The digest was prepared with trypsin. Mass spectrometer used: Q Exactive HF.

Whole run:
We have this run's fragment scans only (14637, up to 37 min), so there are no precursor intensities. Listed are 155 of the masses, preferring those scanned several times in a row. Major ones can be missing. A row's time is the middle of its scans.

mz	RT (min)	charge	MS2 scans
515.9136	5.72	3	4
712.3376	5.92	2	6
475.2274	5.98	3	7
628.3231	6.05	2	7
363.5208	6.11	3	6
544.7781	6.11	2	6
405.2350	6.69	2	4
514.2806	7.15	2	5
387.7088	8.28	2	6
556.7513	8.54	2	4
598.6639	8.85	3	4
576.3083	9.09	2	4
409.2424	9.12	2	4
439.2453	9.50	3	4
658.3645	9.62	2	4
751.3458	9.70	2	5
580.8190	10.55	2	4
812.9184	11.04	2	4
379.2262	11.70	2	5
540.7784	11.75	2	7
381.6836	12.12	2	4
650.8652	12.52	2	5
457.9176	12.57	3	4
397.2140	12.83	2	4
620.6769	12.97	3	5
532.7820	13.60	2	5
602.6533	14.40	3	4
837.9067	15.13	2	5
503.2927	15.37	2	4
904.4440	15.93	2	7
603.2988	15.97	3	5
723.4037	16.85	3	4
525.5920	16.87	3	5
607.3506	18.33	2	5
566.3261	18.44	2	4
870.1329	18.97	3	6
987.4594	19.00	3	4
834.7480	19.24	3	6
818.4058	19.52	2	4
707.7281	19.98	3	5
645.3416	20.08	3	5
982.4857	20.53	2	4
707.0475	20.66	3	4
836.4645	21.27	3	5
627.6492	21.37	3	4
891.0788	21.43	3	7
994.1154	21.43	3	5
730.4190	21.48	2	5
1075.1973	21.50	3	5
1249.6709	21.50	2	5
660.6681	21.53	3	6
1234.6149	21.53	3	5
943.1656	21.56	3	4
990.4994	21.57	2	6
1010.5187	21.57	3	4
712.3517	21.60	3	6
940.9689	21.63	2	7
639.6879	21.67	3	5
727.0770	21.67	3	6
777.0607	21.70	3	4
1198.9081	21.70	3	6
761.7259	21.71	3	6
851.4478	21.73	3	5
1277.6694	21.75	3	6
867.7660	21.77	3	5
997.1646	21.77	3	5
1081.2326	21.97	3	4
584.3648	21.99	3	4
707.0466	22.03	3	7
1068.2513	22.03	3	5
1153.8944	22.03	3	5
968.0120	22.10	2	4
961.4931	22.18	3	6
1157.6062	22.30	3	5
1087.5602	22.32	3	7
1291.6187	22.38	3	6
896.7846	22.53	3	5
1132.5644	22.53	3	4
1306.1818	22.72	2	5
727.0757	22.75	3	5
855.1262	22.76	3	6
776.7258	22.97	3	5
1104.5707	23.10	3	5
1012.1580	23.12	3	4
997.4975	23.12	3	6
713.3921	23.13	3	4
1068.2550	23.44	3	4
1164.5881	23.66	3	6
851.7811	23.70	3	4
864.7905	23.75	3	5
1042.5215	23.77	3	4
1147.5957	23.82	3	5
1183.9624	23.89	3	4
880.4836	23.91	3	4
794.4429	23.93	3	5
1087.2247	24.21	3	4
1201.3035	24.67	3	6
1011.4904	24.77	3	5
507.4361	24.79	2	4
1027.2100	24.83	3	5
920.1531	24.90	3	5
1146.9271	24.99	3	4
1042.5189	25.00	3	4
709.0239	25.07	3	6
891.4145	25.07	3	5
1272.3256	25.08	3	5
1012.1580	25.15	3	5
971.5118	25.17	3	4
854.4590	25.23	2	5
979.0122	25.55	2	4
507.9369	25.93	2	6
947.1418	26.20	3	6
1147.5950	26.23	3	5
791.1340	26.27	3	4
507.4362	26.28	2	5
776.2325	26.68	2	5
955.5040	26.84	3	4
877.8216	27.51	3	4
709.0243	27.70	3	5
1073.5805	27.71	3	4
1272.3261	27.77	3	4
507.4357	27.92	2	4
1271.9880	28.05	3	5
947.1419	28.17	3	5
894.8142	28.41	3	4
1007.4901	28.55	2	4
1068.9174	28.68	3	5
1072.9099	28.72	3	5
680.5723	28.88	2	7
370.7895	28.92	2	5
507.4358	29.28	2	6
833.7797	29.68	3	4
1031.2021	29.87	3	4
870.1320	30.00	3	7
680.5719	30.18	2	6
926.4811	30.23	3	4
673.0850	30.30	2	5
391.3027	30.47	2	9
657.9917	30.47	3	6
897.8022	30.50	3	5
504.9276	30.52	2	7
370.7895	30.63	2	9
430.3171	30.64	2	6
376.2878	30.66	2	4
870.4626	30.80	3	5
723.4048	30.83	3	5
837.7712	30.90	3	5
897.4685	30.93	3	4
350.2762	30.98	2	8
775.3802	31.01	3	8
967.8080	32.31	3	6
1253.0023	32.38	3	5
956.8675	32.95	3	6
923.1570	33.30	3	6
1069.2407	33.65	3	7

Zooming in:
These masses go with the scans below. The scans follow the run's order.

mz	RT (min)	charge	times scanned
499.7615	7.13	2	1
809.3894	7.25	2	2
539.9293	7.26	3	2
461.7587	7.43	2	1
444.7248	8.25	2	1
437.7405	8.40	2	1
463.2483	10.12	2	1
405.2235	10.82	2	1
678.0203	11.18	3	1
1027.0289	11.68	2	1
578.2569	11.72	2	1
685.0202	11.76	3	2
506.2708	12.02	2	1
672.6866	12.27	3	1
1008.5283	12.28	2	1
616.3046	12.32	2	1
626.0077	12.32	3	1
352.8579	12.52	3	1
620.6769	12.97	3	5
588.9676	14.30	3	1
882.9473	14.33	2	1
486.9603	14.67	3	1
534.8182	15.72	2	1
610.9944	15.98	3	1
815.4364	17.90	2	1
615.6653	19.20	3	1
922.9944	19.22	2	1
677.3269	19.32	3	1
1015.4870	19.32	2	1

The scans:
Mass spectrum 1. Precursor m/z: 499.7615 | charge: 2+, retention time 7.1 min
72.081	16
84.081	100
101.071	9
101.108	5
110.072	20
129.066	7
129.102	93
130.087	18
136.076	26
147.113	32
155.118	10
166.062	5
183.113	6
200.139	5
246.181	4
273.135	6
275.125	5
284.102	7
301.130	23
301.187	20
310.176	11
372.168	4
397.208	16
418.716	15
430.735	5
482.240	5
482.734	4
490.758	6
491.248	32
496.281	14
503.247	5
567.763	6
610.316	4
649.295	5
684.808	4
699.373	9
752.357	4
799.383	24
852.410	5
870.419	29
Sequence: KASTDVSYK 99%
Explained peaks:
| m/z | ion |
|---|---|
| 72.08 | imm(V) |
| 84.08 | imm(K-NH3) |
| 101.11 | a1 |
| 129.10 | y1-H2O |
| 130.09 | y1-NH3 |
| 136.08 | imm(Y) |
| 147.11 | y1 |
| 183.11 | b2-NH3 |
| 200.14 | b2 |
| 310.18 | y2 |
| 397.21 | y3 |
| 490.76 | precursor-H2O++ |
| 491.25 | precursor-NH3++ |
| 496.28 | y4 |
| 503.25 | b5 |
| 799.38 | y7 |
| 852.41 | b8 |
| 870.42 | y8 |

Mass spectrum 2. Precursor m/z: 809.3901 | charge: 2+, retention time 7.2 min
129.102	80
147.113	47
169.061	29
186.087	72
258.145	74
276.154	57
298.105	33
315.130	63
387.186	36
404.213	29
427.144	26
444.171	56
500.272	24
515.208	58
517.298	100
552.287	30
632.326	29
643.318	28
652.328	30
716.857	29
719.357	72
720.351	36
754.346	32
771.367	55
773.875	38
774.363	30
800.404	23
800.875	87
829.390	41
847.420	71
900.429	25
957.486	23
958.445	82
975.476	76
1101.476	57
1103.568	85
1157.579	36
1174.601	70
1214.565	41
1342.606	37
Sequence: ANEEAKQQSDLQEK 99%
Explained peaks:
| m/z | ion |
|---|---|
| 129.10 | y1-H2O |
| 147.11 | y1 |
| 169.06 | b2-NH3 |
| 186.09 | b2 |
| 258.15 | y2-H2O |
| 276.15 | y2 |
| 298.11 | b3-NH3 |
| 315.13 | b3 |
| 387.19 | y3-NH3 |
| 404.21 | y3 |
| 427.14 | b4-NH3 |
| 444.17 | b4 |
| 500.27 | y4-NH3 |
| 515.21 | b5 |
| 517.30 | y4 |
| 552.29 | y9++ |
| 632.33 | y5 |
| 643.32 | y11-H2O++ |
| 652.33 | y11++ |
| 716.86 | y12++ |
| 719.36 | y6 |
| 754.35 | b7-NH3 |
| 771.37 | b7 |
| 773.88 | y13++ |
| 800.88 | precursor-NH3++ |
| 847.42 | y7 |
| 958.45 | y8-NH3 |
| 975.48 | y8 |
| 1101.48 | b10 |
| 1103.57 | y9 |
| 1157.58 | y10-NH3 |
| 1174.60 | y10 |
| 1214.57 | b11 |
| 1342.61 | b12 |

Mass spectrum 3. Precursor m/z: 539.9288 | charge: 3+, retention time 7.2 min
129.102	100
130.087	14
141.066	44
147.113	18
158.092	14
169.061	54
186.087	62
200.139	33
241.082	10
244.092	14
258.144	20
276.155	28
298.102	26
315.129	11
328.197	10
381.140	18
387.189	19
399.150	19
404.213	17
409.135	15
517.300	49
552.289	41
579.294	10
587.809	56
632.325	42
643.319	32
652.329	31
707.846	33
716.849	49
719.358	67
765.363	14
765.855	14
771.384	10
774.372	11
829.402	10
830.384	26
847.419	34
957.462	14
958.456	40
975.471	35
Same neutral mass as scan 2, in a different charge state and at about the same time. The peaks in common include scan 2's y4, y5, y6, y7, y8, y9++, y11++ and y12++.
Sequence: ANEEAKQQSDLQEK 99%
Explained peaks:
| m/z | ion |
|---|---|
| 129.10 | y1-H2O |
| 130.09 | y1-NH3 |
| 147.11 | y1 |
| 158.09 | a2 |
| 169.06 | b2-NH3 |
| 186.09 | b2 |
| 200.14 | int(AK) |
| 244.09 | int(NE) |
| 258.14 | y2-H2O |
| 276.16 | y2 |
| 298.10 | b3-NH3 |
| 315.13 | b3 |
| 328.20 | int(AKQ) |
| 387.19 | y3-NH3 |
| 404.21 | y3 |
| 517.30 | y4 |
| 552.29 | y9++ |
| 579.29 | y10-NH3++ |
| 587.81 | y10++ |
| 632.33 | y5 |
| 643.32 | y11-H2O++ |
| 652.33 | y11++ |
| 707.85 | y12-H2O++ |
| 716.85 | y12++ |
| 719.36 | y6 |
| 765.36 | y13-NH3++ |
| 829.40 | y7-H2O |
| 830.38 | y7-NH3 |
| 847.42 | y7 |
| 957.46 | y8-H2O |
| 958.46 | y8-NH3 |
| 975.47 | y8 |

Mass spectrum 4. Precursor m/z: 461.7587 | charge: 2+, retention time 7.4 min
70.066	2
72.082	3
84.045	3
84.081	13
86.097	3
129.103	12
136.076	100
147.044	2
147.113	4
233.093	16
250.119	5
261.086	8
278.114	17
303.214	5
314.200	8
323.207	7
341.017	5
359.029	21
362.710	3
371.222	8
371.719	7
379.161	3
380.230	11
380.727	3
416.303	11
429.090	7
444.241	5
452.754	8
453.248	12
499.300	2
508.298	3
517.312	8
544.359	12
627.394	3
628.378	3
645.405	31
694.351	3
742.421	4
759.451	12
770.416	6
Sequence: YNTQLRK 99%
Explained peaks:
| m/z | ion |
|---|---|
| 84.05 | imm(Q-NH3) |
| 84.08 | imm(K-NH3) |
| 86.10 | imm(L/I) |
| 129.10 | y1-H2O |
| 136.08 | imm(Y) |
| 147.11 | y1 |
| 250.12 | a2 |
| 261.09 | b2-NH3 |
| 278.11 | b2 |
| 303.21 | y2 |
| 314.20 | y5-H2O++ |
| 323.21 | y5++ |
| 371.22 | y6-H2O++ |
| 371.72 | y6-NH3++ |
| 379.16 | b3 |
| 380.23 | y6++ |
| 416.30 | y3 |
| 452.75 | precursor-H2O++ |
| 453.25 | precursor-NH3++ |
| 499.30 | int(TQLR) |
| 544.36 | y4 |
| 627.39 | y5-H2O |
| 628.38 | y5-NH3 |
| 645.41 | y5 |
| 742.42 | y6-NH3 |
| 759.45 | y6 |

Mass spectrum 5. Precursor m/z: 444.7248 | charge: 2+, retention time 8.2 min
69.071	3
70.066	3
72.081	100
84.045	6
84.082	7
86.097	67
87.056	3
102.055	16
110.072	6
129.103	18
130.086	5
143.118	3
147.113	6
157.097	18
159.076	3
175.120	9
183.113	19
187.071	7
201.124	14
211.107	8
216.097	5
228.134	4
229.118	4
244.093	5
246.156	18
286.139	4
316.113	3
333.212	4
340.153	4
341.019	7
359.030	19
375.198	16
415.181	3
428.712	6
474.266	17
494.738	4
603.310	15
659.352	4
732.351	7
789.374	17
Sequence: VGEEVEAR 99%
Explained peaks:
| m/z | ion |
|---|---|
| 72.08 | imm(V) |
| 84.05 | imm(E-H2O) |
| 102.06 | imm(E) |
| 129.10 | a2 |
| 157.10 | b2 |
| 159.08 | int(GE-CO) |
| 175.12 | y1 |
| 187.07 | int(GE) |
| 201.12 | int(EV-CO) |
| 211.11 | int(EV-H2O) |
| 229.12 | int(EV) |
| 246.16 | y2 |
| 286.14 | b3 |
| 316.11 | int(GEE) |
| 375.20 | y3 |
| 415.18 | b4 |
| 474.27 | y4 |
| 603.31 | y5 |
| 732.35 | y6 |
| 789.37 | y7 |

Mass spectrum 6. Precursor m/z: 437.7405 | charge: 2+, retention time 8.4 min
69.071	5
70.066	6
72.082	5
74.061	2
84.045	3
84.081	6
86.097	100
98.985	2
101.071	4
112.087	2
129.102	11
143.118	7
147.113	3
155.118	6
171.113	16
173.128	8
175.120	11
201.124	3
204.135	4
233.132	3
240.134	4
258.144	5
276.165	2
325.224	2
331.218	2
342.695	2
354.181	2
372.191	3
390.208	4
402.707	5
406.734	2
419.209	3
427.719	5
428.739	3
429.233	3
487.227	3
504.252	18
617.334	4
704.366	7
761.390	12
Sequence: IGSINNTR 99%
Explained peaks:
| m/z | ion |
|---|---|
| 74.06 | imm(T) |
| 86.10 | imm(L/I) |
| 112.09 | imm(R-NH3) |
| 143.12 | a2 |
| 171.11 | b2 |
| 173.13 | int(SI-CO) |
| 175.12 | y1 |
| 201.12 | int(SI) |
| 240.13 | b3-H2O |
| 258.14 | b3 |
| 276.17 | y2 |
| 372.19 | y7-H2O++ |
| 390.21 | y3 |
| 428.74 | precursor-H2O++ |
| 429.23 | precursor-NH3++ |
| 487.23 | y4-NH3 |
| 504.25 | y4 |
| 617.33 | y5 |
| 704.37 | y6 |
| 761.39 | y7 |

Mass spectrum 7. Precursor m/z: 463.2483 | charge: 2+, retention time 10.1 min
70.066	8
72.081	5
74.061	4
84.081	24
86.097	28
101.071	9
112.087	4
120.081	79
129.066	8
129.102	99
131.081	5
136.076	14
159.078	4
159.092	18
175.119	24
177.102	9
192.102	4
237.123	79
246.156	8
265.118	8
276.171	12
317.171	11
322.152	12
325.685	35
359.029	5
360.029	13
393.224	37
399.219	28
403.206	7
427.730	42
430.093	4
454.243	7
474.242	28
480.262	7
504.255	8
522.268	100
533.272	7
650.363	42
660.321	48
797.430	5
Sequence: AGFKEFAR 99%
Explained peaks:
| m/z | ion |
|---|---|
| 84.08 | imm(K-NH3) |
| 101.07 | a2 |
| 112.09 | imm(R-NH3) |
| 120.08 | imm(F) |
| 129.07 | b2 |
| 175.12 | y1 |
| 246.16 | y2 |
| 276.17 | int(FK) |
| 317.17 | y5-NH3++ |
| 325.69 | y5++ |
| 393.22 | y3 |
| 399.22 | y6++ |
| 427.73 | y7++ |
| 454.24 | precursor-H2O++ |
| 504.26 | y4-H2O |
| 522.27 | y4 |
| 533.27 | b5 |
| 650.36 | y5 |
| 797.43 | y6 |

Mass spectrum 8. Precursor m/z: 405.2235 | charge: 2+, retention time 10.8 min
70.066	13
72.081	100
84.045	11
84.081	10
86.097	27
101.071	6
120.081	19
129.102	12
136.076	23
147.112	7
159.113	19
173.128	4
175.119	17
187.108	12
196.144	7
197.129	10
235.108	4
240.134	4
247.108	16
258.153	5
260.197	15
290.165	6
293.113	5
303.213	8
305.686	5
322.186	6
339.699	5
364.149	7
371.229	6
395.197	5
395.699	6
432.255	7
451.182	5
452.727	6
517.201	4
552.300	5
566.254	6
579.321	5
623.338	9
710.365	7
Sequence: VSAYELK 85%; else none of these 15%
Explained peaks:
| m/z | ion |
|---|---|
| 72.08 | imm(V) |
| 84.05 | imm(E-H2O) |
| 84.08 | imm(K-NH3) |
| 86.10 | imm(L/I) |
| 129.10 | y1-H2O |
| 136.08 | imm(Y) |
| 147.11 | y1 |
| 159.11 | a2 |
| 187.11 | b2 |
| 235.11 | int(AY) |
| 240.13 | b3-H2O |
| 260.20 | y2 |
| 293.11 | int(YE) |
| 364.15 | int(AYE) |
| 371.23 | y3-H2O |
| 451.18 | int(SAYE) |
| 552.30 | y4 |
| 623.34 | y5 |
| 710.37 | y6 |

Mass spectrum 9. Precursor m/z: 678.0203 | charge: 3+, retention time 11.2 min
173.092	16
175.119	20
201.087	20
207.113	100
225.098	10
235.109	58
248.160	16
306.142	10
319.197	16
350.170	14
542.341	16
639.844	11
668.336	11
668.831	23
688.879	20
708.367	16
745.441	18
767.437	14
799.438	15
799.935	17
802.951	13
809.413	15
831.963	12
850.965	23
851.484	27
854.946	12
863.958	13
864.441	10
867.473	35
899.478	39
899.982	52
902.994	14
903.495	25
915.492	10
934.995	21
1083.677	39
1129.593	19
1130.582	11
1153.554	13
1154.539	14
Sequence: YAAEM(ox)ETHPLKAEIIATK 90%
Explained peaks:
| m/z | ion |
|---|---|
| 173.09 | int(AT) |
| 201.09 | int(AE) |
| 207.11 | a2 |
| 235.11 | b2 |
| 248.16 | y2 |
| 306.14 | b3 |
| 319.20 | y3 |
| 542.34 | y10++ |
| 745.44 | y7 |
| 767.44 | y14-CH4SO++ |
| 799.44 | y14++ |
| 799.94 | y14++ 13C |
| 854.95 | y15-H2O++ |
| 863.96 | y15++ |
| 867.47 | y16-CH4SO++ |
| 899.48 | y16++ |
| 899.98 | y16++ 13C |
| 902.99 | y17-CH4SO++ |
| 903.50 | y17-CH4SO++ 13C |
| 935.00 | y17++ |
| 1083.68 | y10 |

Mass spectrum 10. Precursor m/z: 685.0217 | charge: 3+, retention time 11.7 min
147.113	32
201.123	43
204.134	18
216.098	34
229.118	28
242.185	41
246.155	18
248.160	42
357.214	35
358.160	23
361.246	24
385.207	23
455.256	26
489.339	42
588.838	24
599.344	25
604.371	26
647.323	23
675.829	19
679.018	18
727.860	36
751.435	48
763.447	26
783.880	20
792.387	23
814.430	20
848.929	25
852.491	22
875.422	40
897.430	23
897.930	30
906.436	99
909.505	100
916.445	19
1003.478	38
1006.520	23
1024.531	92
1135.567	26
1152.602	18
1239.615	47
Sequence: LKDLESQSQDGTFDKLTK 99%
Explained peaks:
| m/z | ion |
|---|---|
| 147.11 | y1 |
| 201.12 | int(DL-CO) |
| 216.10 | int(SQ) |
| 229.12 | int(DL) |
| 242.19 | b2 |
| 248.16 | y2 |
| 357.21 | b3 |
| 358.16 | int(DLE) |
| 361.25 | y3 |
| 455.26 | y8++ |
| 489.34 | y4 |
| 599.34 | b5 |
| 604.37 | y5 |
| 647.32 | y17+++ |
| 675.83 | y12-NH3++ |
| 679.02 | precursor-H2O+++ |
| 727.86 | y13++ |
| 751.44 | y6 |
| 792.39 | y14++ |
| 814.43 | b7 |
| 848.93 | y15++ |
| 897.43 | y16-H2O++ |
| 897.93 | y16-NH3++ |
| 906.44 | y16++ |
| 909.51 | y8 |
| 1006.52 | y9-H2O |
| 1024.53 | y9 |
| 1135.57 | y10-NH3 |
| 1239.62 | y11 |

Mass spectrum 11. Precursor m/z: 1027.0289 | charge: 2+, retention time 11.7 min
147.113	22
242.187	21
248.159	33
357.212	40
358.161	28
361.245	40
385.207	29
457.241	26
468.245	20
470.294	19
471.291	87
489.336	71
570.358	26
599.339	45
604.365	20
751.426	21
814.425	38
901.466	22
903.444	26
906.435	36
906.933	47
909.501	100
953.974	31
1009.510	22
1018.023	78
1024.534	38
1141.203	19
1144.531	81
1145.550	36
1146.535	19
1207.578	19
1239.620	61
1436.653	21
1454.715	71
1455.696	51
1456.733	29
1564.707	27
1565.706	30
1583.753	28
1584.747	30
The same neutral mass as scan 10, at another charge and at about the same time. Shared peaks include scan 10's y3, y4, y5, y6, y8, y9, y11 and y16++.
Sequence: LKDLESQSQDGTFDKLTK 99%
Explained peaks:
| m/z | ion |
|---|---|
| 147.11 | y1 |
| 242.19 | b2 |
| 248.16 | y2 |
| 357.21 | b3 |
| 358.16 | int(DLE) |
| 361.25 | y3 |
| 470.29 | b4 |
| 489.34 | y4 |
| 599.34 | b5 |
| 604.37 | y5 |
| 751.43 | y6 |
| 814.43 | b7 |
| 901.47 | b8 |
| 903.44 | b16++ |
| 906.44 | y16++ |
| 906.93 | y16++ 13C |
| 909.50 | y8 |
| 953.97 | b17++ |
| 1018.02 | precursor-H2O++ |
| 1024.53 | y9 |
| 1144.53 | b10 |
| 1239.62 | y11 |
| 1454.72 | y13 |
| 1564.71 | b14 |
| 1565.71 | b14 13C |
| 1583.75 | y14 |
| 1584.75 | y14 13C |

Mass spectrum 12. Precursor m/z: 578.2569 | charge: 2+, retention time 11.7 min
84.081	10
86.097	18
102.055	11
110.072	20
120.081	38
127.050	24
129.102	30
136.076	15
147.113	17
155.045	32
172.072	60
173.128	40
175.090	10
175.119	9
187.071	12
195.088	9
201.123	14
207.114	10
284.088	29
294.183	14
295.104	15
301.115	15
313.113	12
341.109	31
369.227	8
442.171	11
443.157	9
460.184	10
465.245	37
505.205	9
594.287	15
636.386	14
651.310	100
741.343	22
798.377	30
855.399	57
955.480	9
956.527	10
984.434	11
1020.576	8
Sequence: GNEGFGEGNFK 99%
Explained peaks:
| m/z | ion |
|---|---|
| 84.08 | imm(K-NH3) |
| 102.06 | imm(E) |
| 120.08 | imm(F) |
| 129.10 | y1-H2O |
| 147.11 | y1 |
| 155.05 | b2-NH3 |
| 172.07 | b2 |
| 187.07 | int(EG) |
| 284.09 | b3-NH3 |
| 294.18 | y2 |
| 301.12 | b3 |
| 341.11 | b4-NH3 |
| 465.25 | y4 |
| 505.21 | b5 |
| 594.29 | y5 |
| 651.31 | y6 |
| 798.38 | y7 |
| 855.40 | y8 |
| 984.43 | y9 |

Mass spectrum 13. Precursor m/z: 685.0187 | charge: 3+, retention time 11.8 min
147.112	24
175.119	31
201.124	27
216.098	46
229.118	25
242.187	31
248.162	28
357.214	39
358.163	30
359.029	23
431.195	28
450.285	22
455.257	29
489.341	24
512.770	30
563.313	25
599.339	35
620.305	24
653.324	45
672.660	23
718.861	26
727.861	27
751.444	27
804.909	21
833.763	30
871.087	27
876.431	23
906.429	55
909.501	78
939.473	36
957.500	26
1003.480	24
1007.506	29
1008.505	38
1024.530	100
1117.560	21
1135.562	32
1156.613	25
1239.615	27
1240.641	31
Same neutral mass as scan 11, in a different charge state and at about the same time. The peaks in common include scan 11's y1, y2, y4, y6, y8, y9, y11 and y16++.
Sequence: LKDLESQSQDGTFDKLTK 99%
Explained peaks:
| m/z | ion |
|---|---|
| 147.11 | y1 |
| 201.12 | int(DL-CO) |
| 216.10 | int(SQ) |
| 229.12 | int(DL) |
| 242.19 | b2 |
| 248.16 | y2 |
| 357.21 | b3 |
| 358.16 | int(DLE) |
| 455.26 | y8++ |
| 489.34 | y4 |
| 512.77 | y9++ |
| 599.34 | b5 |
| 620.31 | y11++ |
| 718.86 | y13-H2O++ |
| 727.86 | y13++ |
| 751.44 | y6 |
| 906.43 | y16++ |
| 909.50 | y8 |
| 1007.51 | y9-NH3 |
| 1024.53 | y9 |
| 1135.56 | y10-NH3 |
| 1239.62 | y11 |

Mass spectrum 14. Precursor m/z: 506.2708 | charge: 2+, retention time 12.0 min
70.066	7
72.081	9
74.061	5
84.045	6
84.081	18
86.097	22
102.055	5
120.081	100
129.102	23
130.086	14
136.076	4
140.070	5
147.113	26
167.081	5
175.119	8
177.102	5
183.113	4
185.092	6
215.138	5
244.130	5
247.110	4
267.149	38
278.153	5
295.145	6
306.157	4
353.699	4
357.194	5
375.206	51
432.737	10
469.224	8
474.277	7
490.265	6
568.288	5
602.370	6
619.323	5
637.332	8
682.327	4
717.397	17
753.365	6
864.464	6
Sequence: FFDKVPMK 99%
Explained peaks:
| m/z | ion |
|---|---|
| 70.07 | imm(P) |
| 72.08 | imm(V) |
| 84.08 | imm(K-NH3) |
| 120.08 | imm(F) |
| 129.10 | y1-H2O |
| 130.09 | y1-NH3 |
| 147.11 | y1 |
| 244.13 | int(DK) |
| 267.15 | a2 |
| 278.15 | y2 |
| 295.15 | b2 |
| 357.19 | y3-H2O |
| 375.21 | y3 |
| 432.74 | y7++ |
| 474.28 | y4 |
| 490.27 | int(FDKV) |
| 602.37 | y5 |
| 619.32 | b5-H2O |
| 637.33 | b5 |
| 717.40 | y6 |
| 864.46 | y7 |

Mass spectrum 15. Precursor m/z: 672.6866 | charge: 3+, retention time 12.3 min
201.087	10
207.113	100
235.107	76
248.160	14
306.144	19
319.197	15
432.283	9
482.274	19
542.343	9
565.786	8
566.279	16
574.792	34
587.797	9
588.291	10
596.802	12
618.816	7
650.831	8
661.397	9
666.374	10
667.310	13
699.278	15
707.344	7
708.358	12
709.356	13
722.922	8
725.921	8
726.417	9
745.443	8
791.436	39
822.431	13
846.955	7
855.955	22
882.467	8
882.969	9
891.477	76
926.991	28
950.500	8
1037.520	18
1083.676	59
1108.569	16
Relative to scan 9, this peptide measures about 16.00 Da lighter. Shared peaks include scan 9's b2, b3, y2, y3, y7, y10 and y10++. Shifted by that mass, divided by the ion's charge: that scan's y14++ to 791.44, y15++ to 855.96, y16++ to 891.48, y17++ to 926.99.
Sequence: YAAEMETHPLKAEIIATK 99%
Explained peaks:
| m/z | ion |
|---|---|
| 201.09 | int(AE) |
| 207.11 | a2 |
| 235.11 | b2 |
| 248.16 | y2 |
| 306.14 | b3 |
| 319.20 | y3 |
| 432.28 | y4 |
| 542.34 | y10++ |
| 661.40 | y12++ |
| 725.92 | y13++ |
| 726.42 | y13++ 13C |
| 745.44 | y7 |
| 791.44 | y14++ |
| 846.96 | y15-H2O++ |
| 855.96 | y15++ |
| 882.47 | y16-H2O++ |
| 882.97 | y16-NH3++ |
| 891.48 | y16++ |
| 926.99 | y17++ |
| 1083.68 | y10 |

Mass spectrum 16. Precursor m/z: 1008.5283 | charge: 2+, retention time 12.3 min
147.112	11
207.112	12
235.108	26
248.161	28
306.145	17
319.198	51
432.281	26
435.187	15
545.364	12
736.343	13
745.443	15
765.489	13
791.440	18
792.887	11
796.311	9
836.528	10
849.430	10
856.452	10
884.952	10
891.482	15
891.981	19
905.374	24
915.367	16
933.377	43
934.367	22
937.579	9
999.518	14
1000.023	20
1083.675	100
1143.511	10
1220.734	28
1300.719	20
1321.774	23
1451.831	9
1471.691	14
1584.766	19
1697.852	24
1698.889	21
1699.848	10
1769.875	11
The same neutral mass as scan 15, at another charge and at about the same time. Shared peaks include scan 15's b3, y2, y3, y4, y7, y10, y14++ and y16++.
Sequence: YAAEMETHPLKAEIIATK 99%
Explained peaks:
| m/z | ion |
|---|---|
| 147.11 | y1 |
| 207.11 | a2 |
| 235.11 | b2 |
| 248.16 | y2 |
| 306.15 | b3 |
| 319.20 | y3 |
| 432.28 | y4 |
| 435.19 | b4 |
| 545.36 | y5 |
| 736.34 | b13++ |
| 745.44 | y7 |
| 791.44 | y14++ |
| 792.89 | b14++ |
| 796.31 | b7 |
| 849.43 | b15++ |
| 884.95 | b16++ |
| 891.48 | y16++ |
| 891.98 | y16++ 13C |
| 905.37 | a8 |
| 915.37 | b8-H2O |
| 933.38 | b8 |
| 999.52 | precursor-H2O++ |
| 1000.02 | precursor-NH3++ |
| 1083.68 | y10 |
| 1143.51 | b10 |
| 1220.73 | y11 |
| 1321.77 | y12 |
| 1471.69 | b13 |
| 1584.77 | b14 |
| 1697.85 | b15 |

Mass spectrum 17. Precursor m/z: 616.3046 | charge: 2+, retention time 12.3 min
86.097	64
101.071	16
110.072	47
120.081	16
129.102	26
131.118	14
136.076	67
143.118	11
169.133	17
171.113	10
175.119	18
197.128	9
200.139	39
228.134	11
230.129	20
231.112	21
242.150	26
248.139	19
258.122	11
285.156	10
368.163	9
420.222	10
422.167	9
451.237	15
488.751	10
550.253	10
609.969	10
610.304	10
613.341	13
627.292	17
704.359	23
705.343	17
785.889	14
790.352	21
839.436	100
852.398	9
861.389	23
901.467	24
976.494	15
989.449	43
Sequence: IQQAYASYMR picked at isotope +1 99%
Explained peaks:
| m/z | ion |
|---|---|
| 86.10 | imm(L/I) |
| 101.07 | imm(Q) |
| 136.08 | imm(Y) |
| 175.12 | y1 |
| 242.15 | b2 |
| 550.25 | y9-H2O++ |
| 627.29 | y5 |
| 790.35 | y6 |
| 861.39 | y7 |
| 989.45 | y8 |

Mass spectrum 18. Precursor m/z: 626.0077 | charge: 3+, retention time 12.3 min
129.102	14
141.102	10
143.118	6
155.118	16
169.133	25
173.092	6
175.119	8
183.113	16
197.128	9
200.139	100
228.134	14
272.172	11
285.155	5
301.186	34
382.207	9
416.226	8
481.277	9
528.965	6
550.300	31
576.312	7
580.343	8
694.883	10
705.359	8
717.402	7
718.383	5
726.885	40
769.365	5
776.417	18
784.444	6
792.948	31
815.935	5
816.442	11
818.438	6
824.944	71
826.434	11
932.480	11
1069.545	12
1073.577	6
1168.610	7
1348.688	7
Sequence: NIPVGQVVHNIEM(ox)KPGK 99%
Explained peaks:
| m/z | ion |
|---|---|
| 129.10 | y1-H2O |
| 169.13 | int(PV-CO) |
| 197.13 | int(PV) |
| 200.14 | a2 |
| 228.13 | b2 |
| 285.16 | int(VGQ) |
| 301.19 | y3 |
| 382.21 | int(PVGQ) |
| 481.28 | b5 |
| 550.30 | y15+++ |
| 576.31 | y5 |
| 580.34 | int(PVGQVV) |
| 694.88 | y13-CH4SO++ |
| 705.36 | y6 |
| 726.89 | y13++ |
| 776.42 | y14++ |
| 792.95 | y15-CH4SO++ |
| 815.94 | y15-H2O++ |
| 818.44 | y7 |
| 824.94 | y15++ |
| 932.48 | y8 |
| 1069.55 | y9 |
| 1168.61 | y10 |

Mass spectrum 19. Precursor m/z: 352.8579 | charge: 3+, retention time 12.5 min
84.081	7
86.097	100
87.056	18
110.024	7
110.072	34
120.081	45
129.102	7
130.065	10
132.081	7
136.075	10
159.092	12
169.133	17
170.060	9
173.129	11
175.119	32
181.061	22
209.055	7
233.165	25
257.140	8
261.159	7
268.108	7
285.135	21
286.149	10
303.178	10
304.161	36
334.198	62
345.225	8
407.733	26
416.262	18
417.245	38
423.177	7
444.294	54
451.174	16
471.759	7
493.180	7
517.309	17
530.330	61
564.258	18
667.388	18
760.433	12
Sequence: NGAFHLLER 99%
Explained peaks:
| m/z | ion |
|---|---|
| 86.10 | imm(L/I) |
| 87.06 | a1 |
| 110.07 | imm(H) |
| 120.08 | imm(F) |
| 175.12 | y1 |
| 257.14 | int(FH-CO) |
| 285.14 | int(FH) |
| 286.15 | y2-H2O |
| 304.16 | y2 |
| 334.20 | y5++ |
| 407.73 | y6++ |
| 417.25 | y3 |
| 471.76 | y8++ |
| 530.33 | y4 |
| 667.39 | y5 |

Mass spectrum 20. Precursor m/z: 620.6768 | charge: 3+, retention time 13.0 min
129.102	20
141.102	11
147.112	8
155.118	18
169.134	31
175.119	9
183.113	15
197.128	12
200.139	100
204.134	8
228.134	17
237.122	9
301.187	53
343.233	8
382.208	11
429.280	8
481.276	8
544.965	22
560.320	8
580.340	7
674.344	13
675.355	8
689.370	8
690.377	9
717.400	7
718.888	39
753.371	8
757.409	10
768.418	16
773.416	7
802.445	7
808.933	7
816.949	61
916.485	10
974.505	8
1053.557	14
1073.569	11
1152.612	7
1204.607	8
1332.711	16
Compared with scan 18, this peptide measures about 15.99 Da lighter. The peaks in common include scan 18's b2, b5 and y3. Shifted by that mass: scan 18's y5 to 560.32, y6 to 689.37, y7 to 802.45, y8 to 916.49, y9 to 1053.56.
Sequence: NIPVGQVVHNIEMKPGK 99%
Explained peaks:
| m/z | ion |
|---|---|
| 129.10 | y1-H2O |
| 147.11 | y1 |
| 169.13 | int(PV-CO) |
| 197.13 | int(PV) |
| 200.14 | a2 |
| 204.13 | y2 |
| 228.13 | b2 |
| 301.19 | y3 |
| 382.21 | int(PVGQ) |
| 429.28 | y4 |
| 481.28 | b5 |
| 544.97 | y15+++ |
| 560.32 | y5 |
| 689.37 | y6 |
| 690.38 | y12++ |
| 718.89 | y13++ |
| 768.42 | y14++ |
| 802.45 | y7 |
| 816.95 | y15++ |
| 916.49 | y8 |
| 1053.56 | y9 |
| 1152.61 | y10 |

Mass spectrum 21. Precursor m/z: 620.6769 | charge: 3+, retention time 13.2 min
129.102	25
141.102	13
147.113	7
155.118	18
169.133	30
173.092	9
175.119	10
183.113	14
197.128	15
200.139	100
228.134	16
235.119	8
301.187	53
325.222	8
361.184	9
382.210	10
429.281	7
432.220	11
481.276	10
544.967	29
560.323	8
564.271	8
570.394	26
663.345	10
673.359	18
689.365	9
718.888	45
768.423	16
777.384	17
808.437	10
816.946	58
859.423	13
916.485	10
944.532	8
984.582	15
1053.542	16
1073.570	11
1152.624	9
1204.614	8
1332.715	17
The same precursor as scan 20 and at about the same time. The peaks in common include that scan's y6, y8, y9, y10, y13++, y14++, y15++ and y15+++.
Sequence: NIPVGQVVHNIEMKPGK 99%
Explained peaks:
| m/z | ion |
|---|---|
| 129.10 | y1-H2O |
| 147.11 | y1 |
| 169.13 | int(PV-CO) |
| 197.13 | int(PV) |
| 200.14 | a2 |
| 228.13 | b2 |
| 301.19 | y3 |
| 382.21 | int(PVGQ) |
| 429.28 | y4 |
| 481.28 | b5 |
| 544.97 | y15+++ |
| 560.32 | y5 |
| 689.37 | y6 |
| 718.89 | y13++ |
| 768.42 | y14++ |
| 808.44 | y15-NH3++ |
| 816.95 | y15++ |
| 916.49 | y8 |
| 944.53 | b9 |
| 1053.54 | y9 |
| 1152.62 | y10 |

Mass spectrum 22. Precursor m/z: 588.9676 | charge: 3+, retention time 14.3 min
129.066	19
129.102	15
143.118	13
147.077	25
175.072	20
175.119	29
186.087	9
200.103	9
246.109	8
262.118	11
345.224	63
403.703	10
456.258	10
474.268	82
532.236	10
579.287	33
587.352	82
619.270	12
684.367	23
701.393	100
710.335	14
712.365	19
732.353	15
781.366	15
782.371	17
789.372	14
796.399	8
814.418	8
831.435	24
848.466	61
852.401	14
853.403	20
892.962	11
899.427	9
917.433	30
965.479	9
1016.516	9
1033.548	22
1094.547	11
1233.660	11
Sequence: SSDNKSLGQFNLEGIR 99%
Explained peaks:
| m/z | ion |
|---|---|
| 147.08 | a2 |
| 175.07 | b2 |
| 175.12 | y1 |
| 186.09 | int(GQ) |
| 262.12 | int(FN) |
| 345.22 | y3 |
| 456.26 | y4-H2O |
| 474.27 | y4 |
| 532.24 | b5 |
| 587.35 | y5 |
| 619.27 | b6 |
| 684.37 | y6-NH3 |
| 701.39 | y6 |
| 732.35 | b7 |
| 789.37 | b8 |
| 831.44 | y7-NH3 |
| 848.47 | y7 |
| 899.43 | b9-H2O |
| 917.43 | b9 |
| 1016.52 | y9-NH3 |
| 1033.55 | y9 |
| 1233.66 | y11 |

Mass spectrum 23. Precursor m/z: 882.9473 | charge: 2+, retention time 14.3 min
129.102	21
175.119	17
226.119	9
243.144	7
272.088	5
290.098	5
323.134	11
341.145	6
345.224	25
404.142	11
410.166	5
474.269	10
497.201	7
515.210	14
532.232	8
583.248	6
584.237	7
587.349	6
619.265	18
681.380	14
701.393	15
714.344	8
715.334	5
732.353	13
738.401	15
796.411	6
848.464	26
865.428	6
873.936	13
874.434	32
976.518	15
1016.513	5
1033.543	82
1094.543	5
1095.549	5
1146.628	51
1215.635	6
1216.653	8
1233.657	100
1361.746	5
Same neutral mass as scan 22, at another charge and at about the same time. The peaks in common include that scan's y1, y3, y4, y5, y6, y7, y9 and y11.
Sequence: SSDNKSLGQFNLEGIR 99%
Explained peaks:
| m/z | ion |
|---|---|
| 175.12 | y1 |
| 243.14 | int(NK) |
| 272.09 | b3-H2O |
| 290.10 | b3 |
| 345.22 | y3 |
| 404.14 | b4 |
| 474.27 | y4 |
| 515.21 | b5-NH3 |
| 532.23 | b5 |
| 587.35 | y5 |
| 619.27 | b6 |
| 681.38 | y12++ |
| 701.39 | y6 |
| 714.34 | b7-H2O |
| 715.33 | b7-NH3 |
| 732.35 | b7 |
| 738.40 | y13++ |
| 848.46 | y7 |
| 873.94 | precursor-H2O++ |
| 874.43 | precursor-NH3++ |
| 976.52 | y8 |
| 1016.51 | y9-NH3 |
| 1033.54 | y9 |
| 1146.63 | y10 |
| 1215.64 | y11-H2O |
| 1233.66 | y11 |
| 1361.75 | y12 |

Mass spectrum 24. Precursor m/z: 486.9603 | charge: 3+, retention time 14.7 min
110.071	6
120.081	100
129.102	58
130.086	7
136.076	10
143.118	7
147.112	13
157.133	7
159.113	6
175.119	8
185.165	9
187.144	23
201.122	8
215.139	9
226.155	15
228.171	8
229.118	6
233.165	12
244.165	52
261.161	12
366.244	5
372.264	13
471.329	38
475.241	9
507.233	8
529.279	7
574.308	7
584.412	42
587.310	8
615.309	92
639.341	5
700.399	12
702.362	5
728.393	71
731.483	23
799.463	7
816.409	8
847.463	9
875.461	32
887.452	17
Sequence: TRLDELFLVKPK 99%
Explained peaks:
| m/z | ion |
|---|---|
| 120.08 | imm(F) |
| 129.10 | y1-H2O |
| 130.09 | y1-NH3 |
| 147.11 | y1 |
| 201.12 | int(LD-CO) |
| 226.16 | y2-H2O |
| 228.17 | int(VK) |
| 229.12 | int(LD) |
| 233.17 | int(LF-CO) |
| 244.17 | y2 |
| 261.16 | int(LF) |
| 366.24 | y6++ |
| 372.26 | y3 |
| 471.33 | y4 |
| 584.41 | y5 |
| 587.31 | a5 |
| 615.31 | b5 |
| 700.40 | a6 |
| 728.39 | b6 |
| 731.48 | y6 |
| 847.46 | a7 |
| 875.46 | b7 |

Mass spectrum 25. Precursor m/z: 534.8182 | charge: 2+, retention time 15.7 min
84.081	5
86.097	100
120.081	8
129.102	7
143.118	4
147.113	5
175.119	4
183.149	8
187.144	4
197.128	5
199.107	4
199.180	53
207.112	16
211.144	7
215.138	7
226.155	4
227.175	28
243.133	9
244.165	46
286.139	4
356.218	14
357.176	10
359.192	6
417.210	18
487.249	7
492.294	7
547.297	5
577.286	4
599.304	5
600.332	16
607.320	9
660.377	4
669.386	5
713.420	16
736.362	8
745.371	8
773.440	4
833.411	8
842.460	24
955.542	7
Sequence: ILEILQDPK 99%
Explained peaks:
| m/z | ion |
|---|---|
| 84.08 | imm(K-NH3) |
| 86.10 | imm(L/I) |
| 129.10 | y1-H2O |
| 147.11 | y1 |
| 199.18 | a2 |
| 215.14 | int(LE-CO) |
| 226.16 | y2-H2O |
| 227.18 | b2 |
| 243.13 | int(LE) |
| 244.17 | y2 |
| 356.22 | b3 |
| 357.18 | int(LQD) |
| 359.19 | y3 |
| 487.25 | y4 |
| 600.33 | y5 |
| 713.42 | y6 |
| 842.46 | y7 |
| 955.54 | y8 |

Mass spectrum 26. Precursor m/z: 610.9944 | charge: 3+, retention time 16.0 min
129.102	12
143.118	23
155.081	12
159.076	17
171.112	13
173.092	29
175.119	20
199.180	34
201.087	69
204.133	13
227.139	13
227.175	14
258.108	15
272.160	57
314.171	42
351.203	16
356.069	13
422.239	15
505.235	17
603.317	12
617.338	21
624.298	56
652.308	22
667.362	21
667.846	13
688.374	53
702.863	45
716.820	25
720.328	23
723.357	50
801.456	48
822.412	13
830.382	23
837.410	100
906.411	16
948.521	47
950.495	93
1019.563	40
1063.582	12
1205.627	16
Sequence: AELLAGAGEAFLAENAKR 99%
Explained peaks:
| m/z | ion |
|---|---|
| 173.09 | a2 |
| 175.12 | y1 |
| 201.09 | b2 |
| 258.11 | int(AGE) |
| 314.17 | b3 |
| 603.32 | y11++ |
| 617.34 | y5 |
| 688.37 | y6 |
| 702.86 | y14++ |
| 801.46 | y7 |
| 948.52 | y8 |
| 1019.56 | y9 |
| 1205.63 | y11 |

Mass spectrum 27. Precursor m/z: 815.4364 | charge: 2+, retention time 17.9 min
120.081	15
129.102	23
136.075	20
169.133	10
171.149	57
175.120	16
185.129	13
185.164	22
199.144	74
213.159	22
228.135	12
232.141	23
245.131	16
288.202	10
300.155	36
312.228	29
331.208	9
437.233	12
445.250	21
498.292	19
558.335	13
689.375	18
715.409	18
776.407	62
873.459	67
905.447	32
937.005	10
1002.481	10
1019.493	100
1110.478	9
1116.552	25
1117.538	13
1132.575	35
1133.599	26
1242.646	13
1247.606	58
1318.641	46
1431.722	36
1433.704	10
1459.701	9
Sequence: VVLADINESMLNVGR 99%
Explained peaks:
| m/z | ion |
|---|---|
| 171.15 | a2 |
| 175.12 | y1 |
| 185.13 | int(LA) |
| 185.16 | int(VL-CO) |
| 199.14 | b2 |
| 213.16 | int(VL) |
| 228.14 | int(IN) |
| 232.14 | y2 |
| 245.13 | int(ML) |
| 300.16 | int(LAD) |
| 312.23 | b3 |
| 331.21 | y3 |
| 445.25 | y4 |
| 498.29 | b5 |
| 558.34 | y5 |
| 689.38 | y6 |
| 776.41 | y7 |
| 905.45 | y8 |
| 1019.49 | y9 |
| 1132.58 | y10 |
| 1247.61 | y11 |
| 1318.64 | y12 |
| 1431.72 | y13 |

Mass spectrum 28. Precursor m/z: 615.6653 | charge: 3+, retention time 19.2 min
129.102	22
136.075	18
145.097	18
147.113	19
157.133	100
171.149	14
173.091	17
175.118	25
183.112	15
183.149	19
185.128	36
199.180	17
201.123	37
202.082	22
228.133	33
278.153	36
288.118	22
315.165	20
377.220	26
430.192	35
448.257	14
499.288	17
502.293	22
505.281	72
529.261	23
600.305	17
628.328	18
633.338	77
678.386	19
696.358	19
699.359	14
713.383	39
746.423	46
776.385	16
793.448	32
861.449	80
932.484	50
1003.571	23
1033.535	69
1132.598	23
Sequence: AISNLDVVTADIQGAVMK 98%
Explained peaks:
| m/z | ion |
|---|---|
| 129.10 | y1-H2O |
| 145.10 | int(TA-CO) |
| 147.11 | y1 |
| 157.13 | a2 |
| 173.09 | int(TA) |
| 183.11 | int(IS-H2O) |
| 185.13 | b2 |
| 201.12 | int(IS) |
| 202.08 | int(SN) |
| 228.13 | int(NL) |
| 278.15 | y2 |
| 288.12 | int(TAD) |
| 315.17 | int(ISN) |
| 377.22 | y3 |
| 430.19 | int(SNLD) |
| 448.26 | y4 |
| 499.29 | b5 |
| 505.28 | y5 |
| 633.34 | y6 |
| 696.36 | b7-NH3 |
| 713.38 | b7 |
| 746.42 | y7 |
| 861.45 | y8 |
| 932.48 | y9 |
| 1033.54 | y10 |
| 1132.60 | y11 |

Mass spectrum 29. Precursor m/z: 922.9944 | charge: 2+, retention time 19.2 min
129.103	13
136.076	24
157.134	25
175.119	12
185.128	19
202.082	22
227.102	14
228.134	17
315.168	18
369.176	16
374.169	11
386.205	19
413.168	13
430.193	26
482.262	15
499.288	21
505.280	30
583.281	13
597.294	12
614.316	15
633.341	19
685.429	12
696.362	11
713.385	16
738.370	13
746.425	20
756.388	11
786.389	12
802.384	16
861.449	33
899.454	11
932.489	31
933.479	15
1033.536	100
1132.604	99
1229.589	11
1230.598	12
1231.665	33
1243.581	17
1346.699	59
The same neutral mass as scan 28, at another charge and at about the same time. The peaks in common include that scan's b7, y5, y6, y7, y8, y9, y10 and y11.
Sequence: AISNLDVVTADIQGAVMK 98%
Explained peaks:
| m/z | ion |
|---|---|
| 129.10 | y1-H2O |
| 157.13 | a2 |
| 185.13 | b2 |
| 202.08 | int(SN) |
| 228.13 | int(NL) |
| 315.17 | int(ISN) |
| 369.18 | b4-NH3 |
| 386.21 | b4 |
| 430.19 | int(SNLD) |
| 482.26 | b5-NH3 |
| 499.29 | b5 |
| 505.28 | y5 |
| 597.29 | b6-NH3 |
| 614.32 | b6 |
| 633.34 | y6 |
| 696.36 | b7-NH3 |
| 713.39 | b7 |
| 746.43 | y7 |
| 861.45 | y8 |
| 932.49 | y9 |
| 1033.54 | y10 |
| 1132.60 | y11 |
| 1231.67 | y12 |
| 1346.70 | y13 |

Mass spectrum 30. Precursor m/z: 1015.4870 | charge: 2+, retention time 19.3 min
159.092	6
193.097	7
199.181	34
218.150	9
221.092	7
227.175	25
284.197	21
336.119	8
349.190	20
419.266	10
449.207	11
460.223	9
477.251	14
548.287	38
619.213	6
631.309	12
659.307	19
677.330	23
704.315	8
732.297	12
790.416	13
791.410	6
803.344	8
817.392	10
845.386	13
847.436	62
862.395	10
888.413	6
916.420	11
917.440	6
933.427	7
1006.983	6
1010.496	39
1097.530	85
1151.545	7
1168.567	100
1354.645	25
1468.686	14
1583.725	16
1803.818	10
Sequence: LLGYDNWASYGLEAQMAK 99%
Explained peaks:
| m/z | ion |
|---|---|
| 159.09 | imm(W) |
| 193.10 | int(GY-CO) |
| 199.18 | a2 |
| 218.15 | y2 |
| 221.09 | int(GY) |
| 227.18 | b2 |
| 284.20 | b3 |
| 336.12 | int(GYD) |
| 349.19 | y3 |
| 449.21 | int(LGYD) |
| 460.22 | y4-NH3 |
| 477.25 | y4 |
| 548.29 | y5 |
| 659.31 | b6-NH3 |
| 677.33 | y6 |
| 790.42 | y7 |
| 845.39 | b7-NH3 |
| 847.44 | y8 |
| 916.42 | b8-NH3 |
| 1006.98 | precursor-NH3++ |
| 1010.50 | y9 |
| 1097.53 | y10 |
| 1151.55 | y11-NH3 |
| 1168.57 | y11 |
| 1354.65 | y12 |
| 1468.69 | y13 |
| 1583.73 | y14 |
| 1803.82 | y16 |

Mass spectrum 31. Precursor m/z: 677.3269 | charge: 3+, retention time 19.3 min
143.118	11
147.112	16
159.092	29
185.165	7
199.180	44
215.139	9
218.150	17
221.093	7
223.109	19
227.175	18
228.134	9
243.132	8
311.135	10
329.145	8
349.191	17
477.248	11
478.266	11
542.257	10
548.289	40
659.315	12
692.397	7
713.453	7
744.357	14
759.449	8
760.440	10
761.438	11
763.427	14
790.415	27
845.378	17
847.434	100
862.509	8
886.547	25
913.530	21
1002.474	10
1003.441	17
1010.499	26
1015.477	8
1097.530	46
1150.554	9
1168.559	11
Same neutral mass as scan 30, at another charge and at about the same time. The peaks in common include scan 30's y3, y4, y5, y7, y8, y9, y10 and y11.
Sequence: LLGYDNWASYGLEAQMAK 99%
Explained peaks:
| m/z | ion |
|---|---|
| 147.11 | y1 |
| 159.09 | imm(W) |
| 199.18 | a2 |
| 215.14 | int(LE-CO) |
| 218.15 | y2 |
| 221.09 | int(GY) |
| 227.18 | b2 |
| 243.13 | int(LE) |
| 311.14 | int(EAQ-H2O) |
| 329.15 | int(EAQ) |
| 349.19 | y3 |
| 477.25 | y4 |
| 548.29 | y5 |
| 790.42 | y7 |
| 845.38 | b7-NH3 |
| 847.43 | y8 |
| 1002.47 | b9-H2O |
| 1003.44 | b9-NH3 |
| 1010.50 | y9 |
| 1097.53 | y10 |
| 1150.55 | y11-H2O |
| 1168.56 | y11 |

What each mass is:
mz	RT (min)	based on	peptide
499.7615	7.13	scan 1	KASTDVSYK
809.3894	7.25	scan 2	ANEEAKQQSDLQEK
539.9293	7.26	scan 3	ANEEAKQQSDLQEK
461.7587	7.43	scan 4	YNTQLRK
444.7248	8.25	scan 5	VGEEVEAR
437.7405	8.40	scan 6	IGSINNTR
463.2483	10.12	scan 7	AGFKEFAR
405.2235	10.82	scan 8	VSAYELK
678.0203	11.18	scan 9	YAAEM(ox)ETHPLKAEIIATK
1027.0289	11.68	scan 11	LKDLESQSQDGTFDKLTK
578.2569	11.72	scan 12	GNEGFGEGNFK
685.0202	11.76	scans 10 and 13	LKDLESQSQDGTFDKLTK
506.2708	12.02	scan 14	FFDKVPMK
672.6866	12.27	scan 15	YAAEMETHPLKAEIIATK
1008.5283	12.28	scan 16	YAAEMETHPLKAEIIATK
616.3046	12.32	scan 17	IQQAYASYMR picked at isotope +1
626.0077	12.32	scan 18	NIPVGQVVHNIEM(ox)KPGK
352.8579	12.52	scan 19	NGAFHLLER
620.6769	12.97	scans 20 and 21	NIPVGQVVHNIEMKPGK
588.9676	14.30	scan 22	SSDNKSLGQFNLEGIR
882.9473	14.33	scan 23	SSDNKSLGQFNLEGIR
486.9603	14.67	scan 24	TRLDELFLVKPK
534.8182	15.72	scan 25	ILEILQDPK
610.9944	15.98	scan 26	AELLAGAGEAFLAENAKR
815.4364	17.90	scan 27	VVLADINESMLNVGR
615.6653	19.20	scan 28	AISNLDVVTADIQGAVMK
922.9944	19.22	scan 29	AISNLDVVTADIQGAVMK
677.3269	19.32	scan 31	LLGYDNWASYGLEAQMAK
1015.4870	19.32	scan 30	LLGYDNWASYGLEAQMAK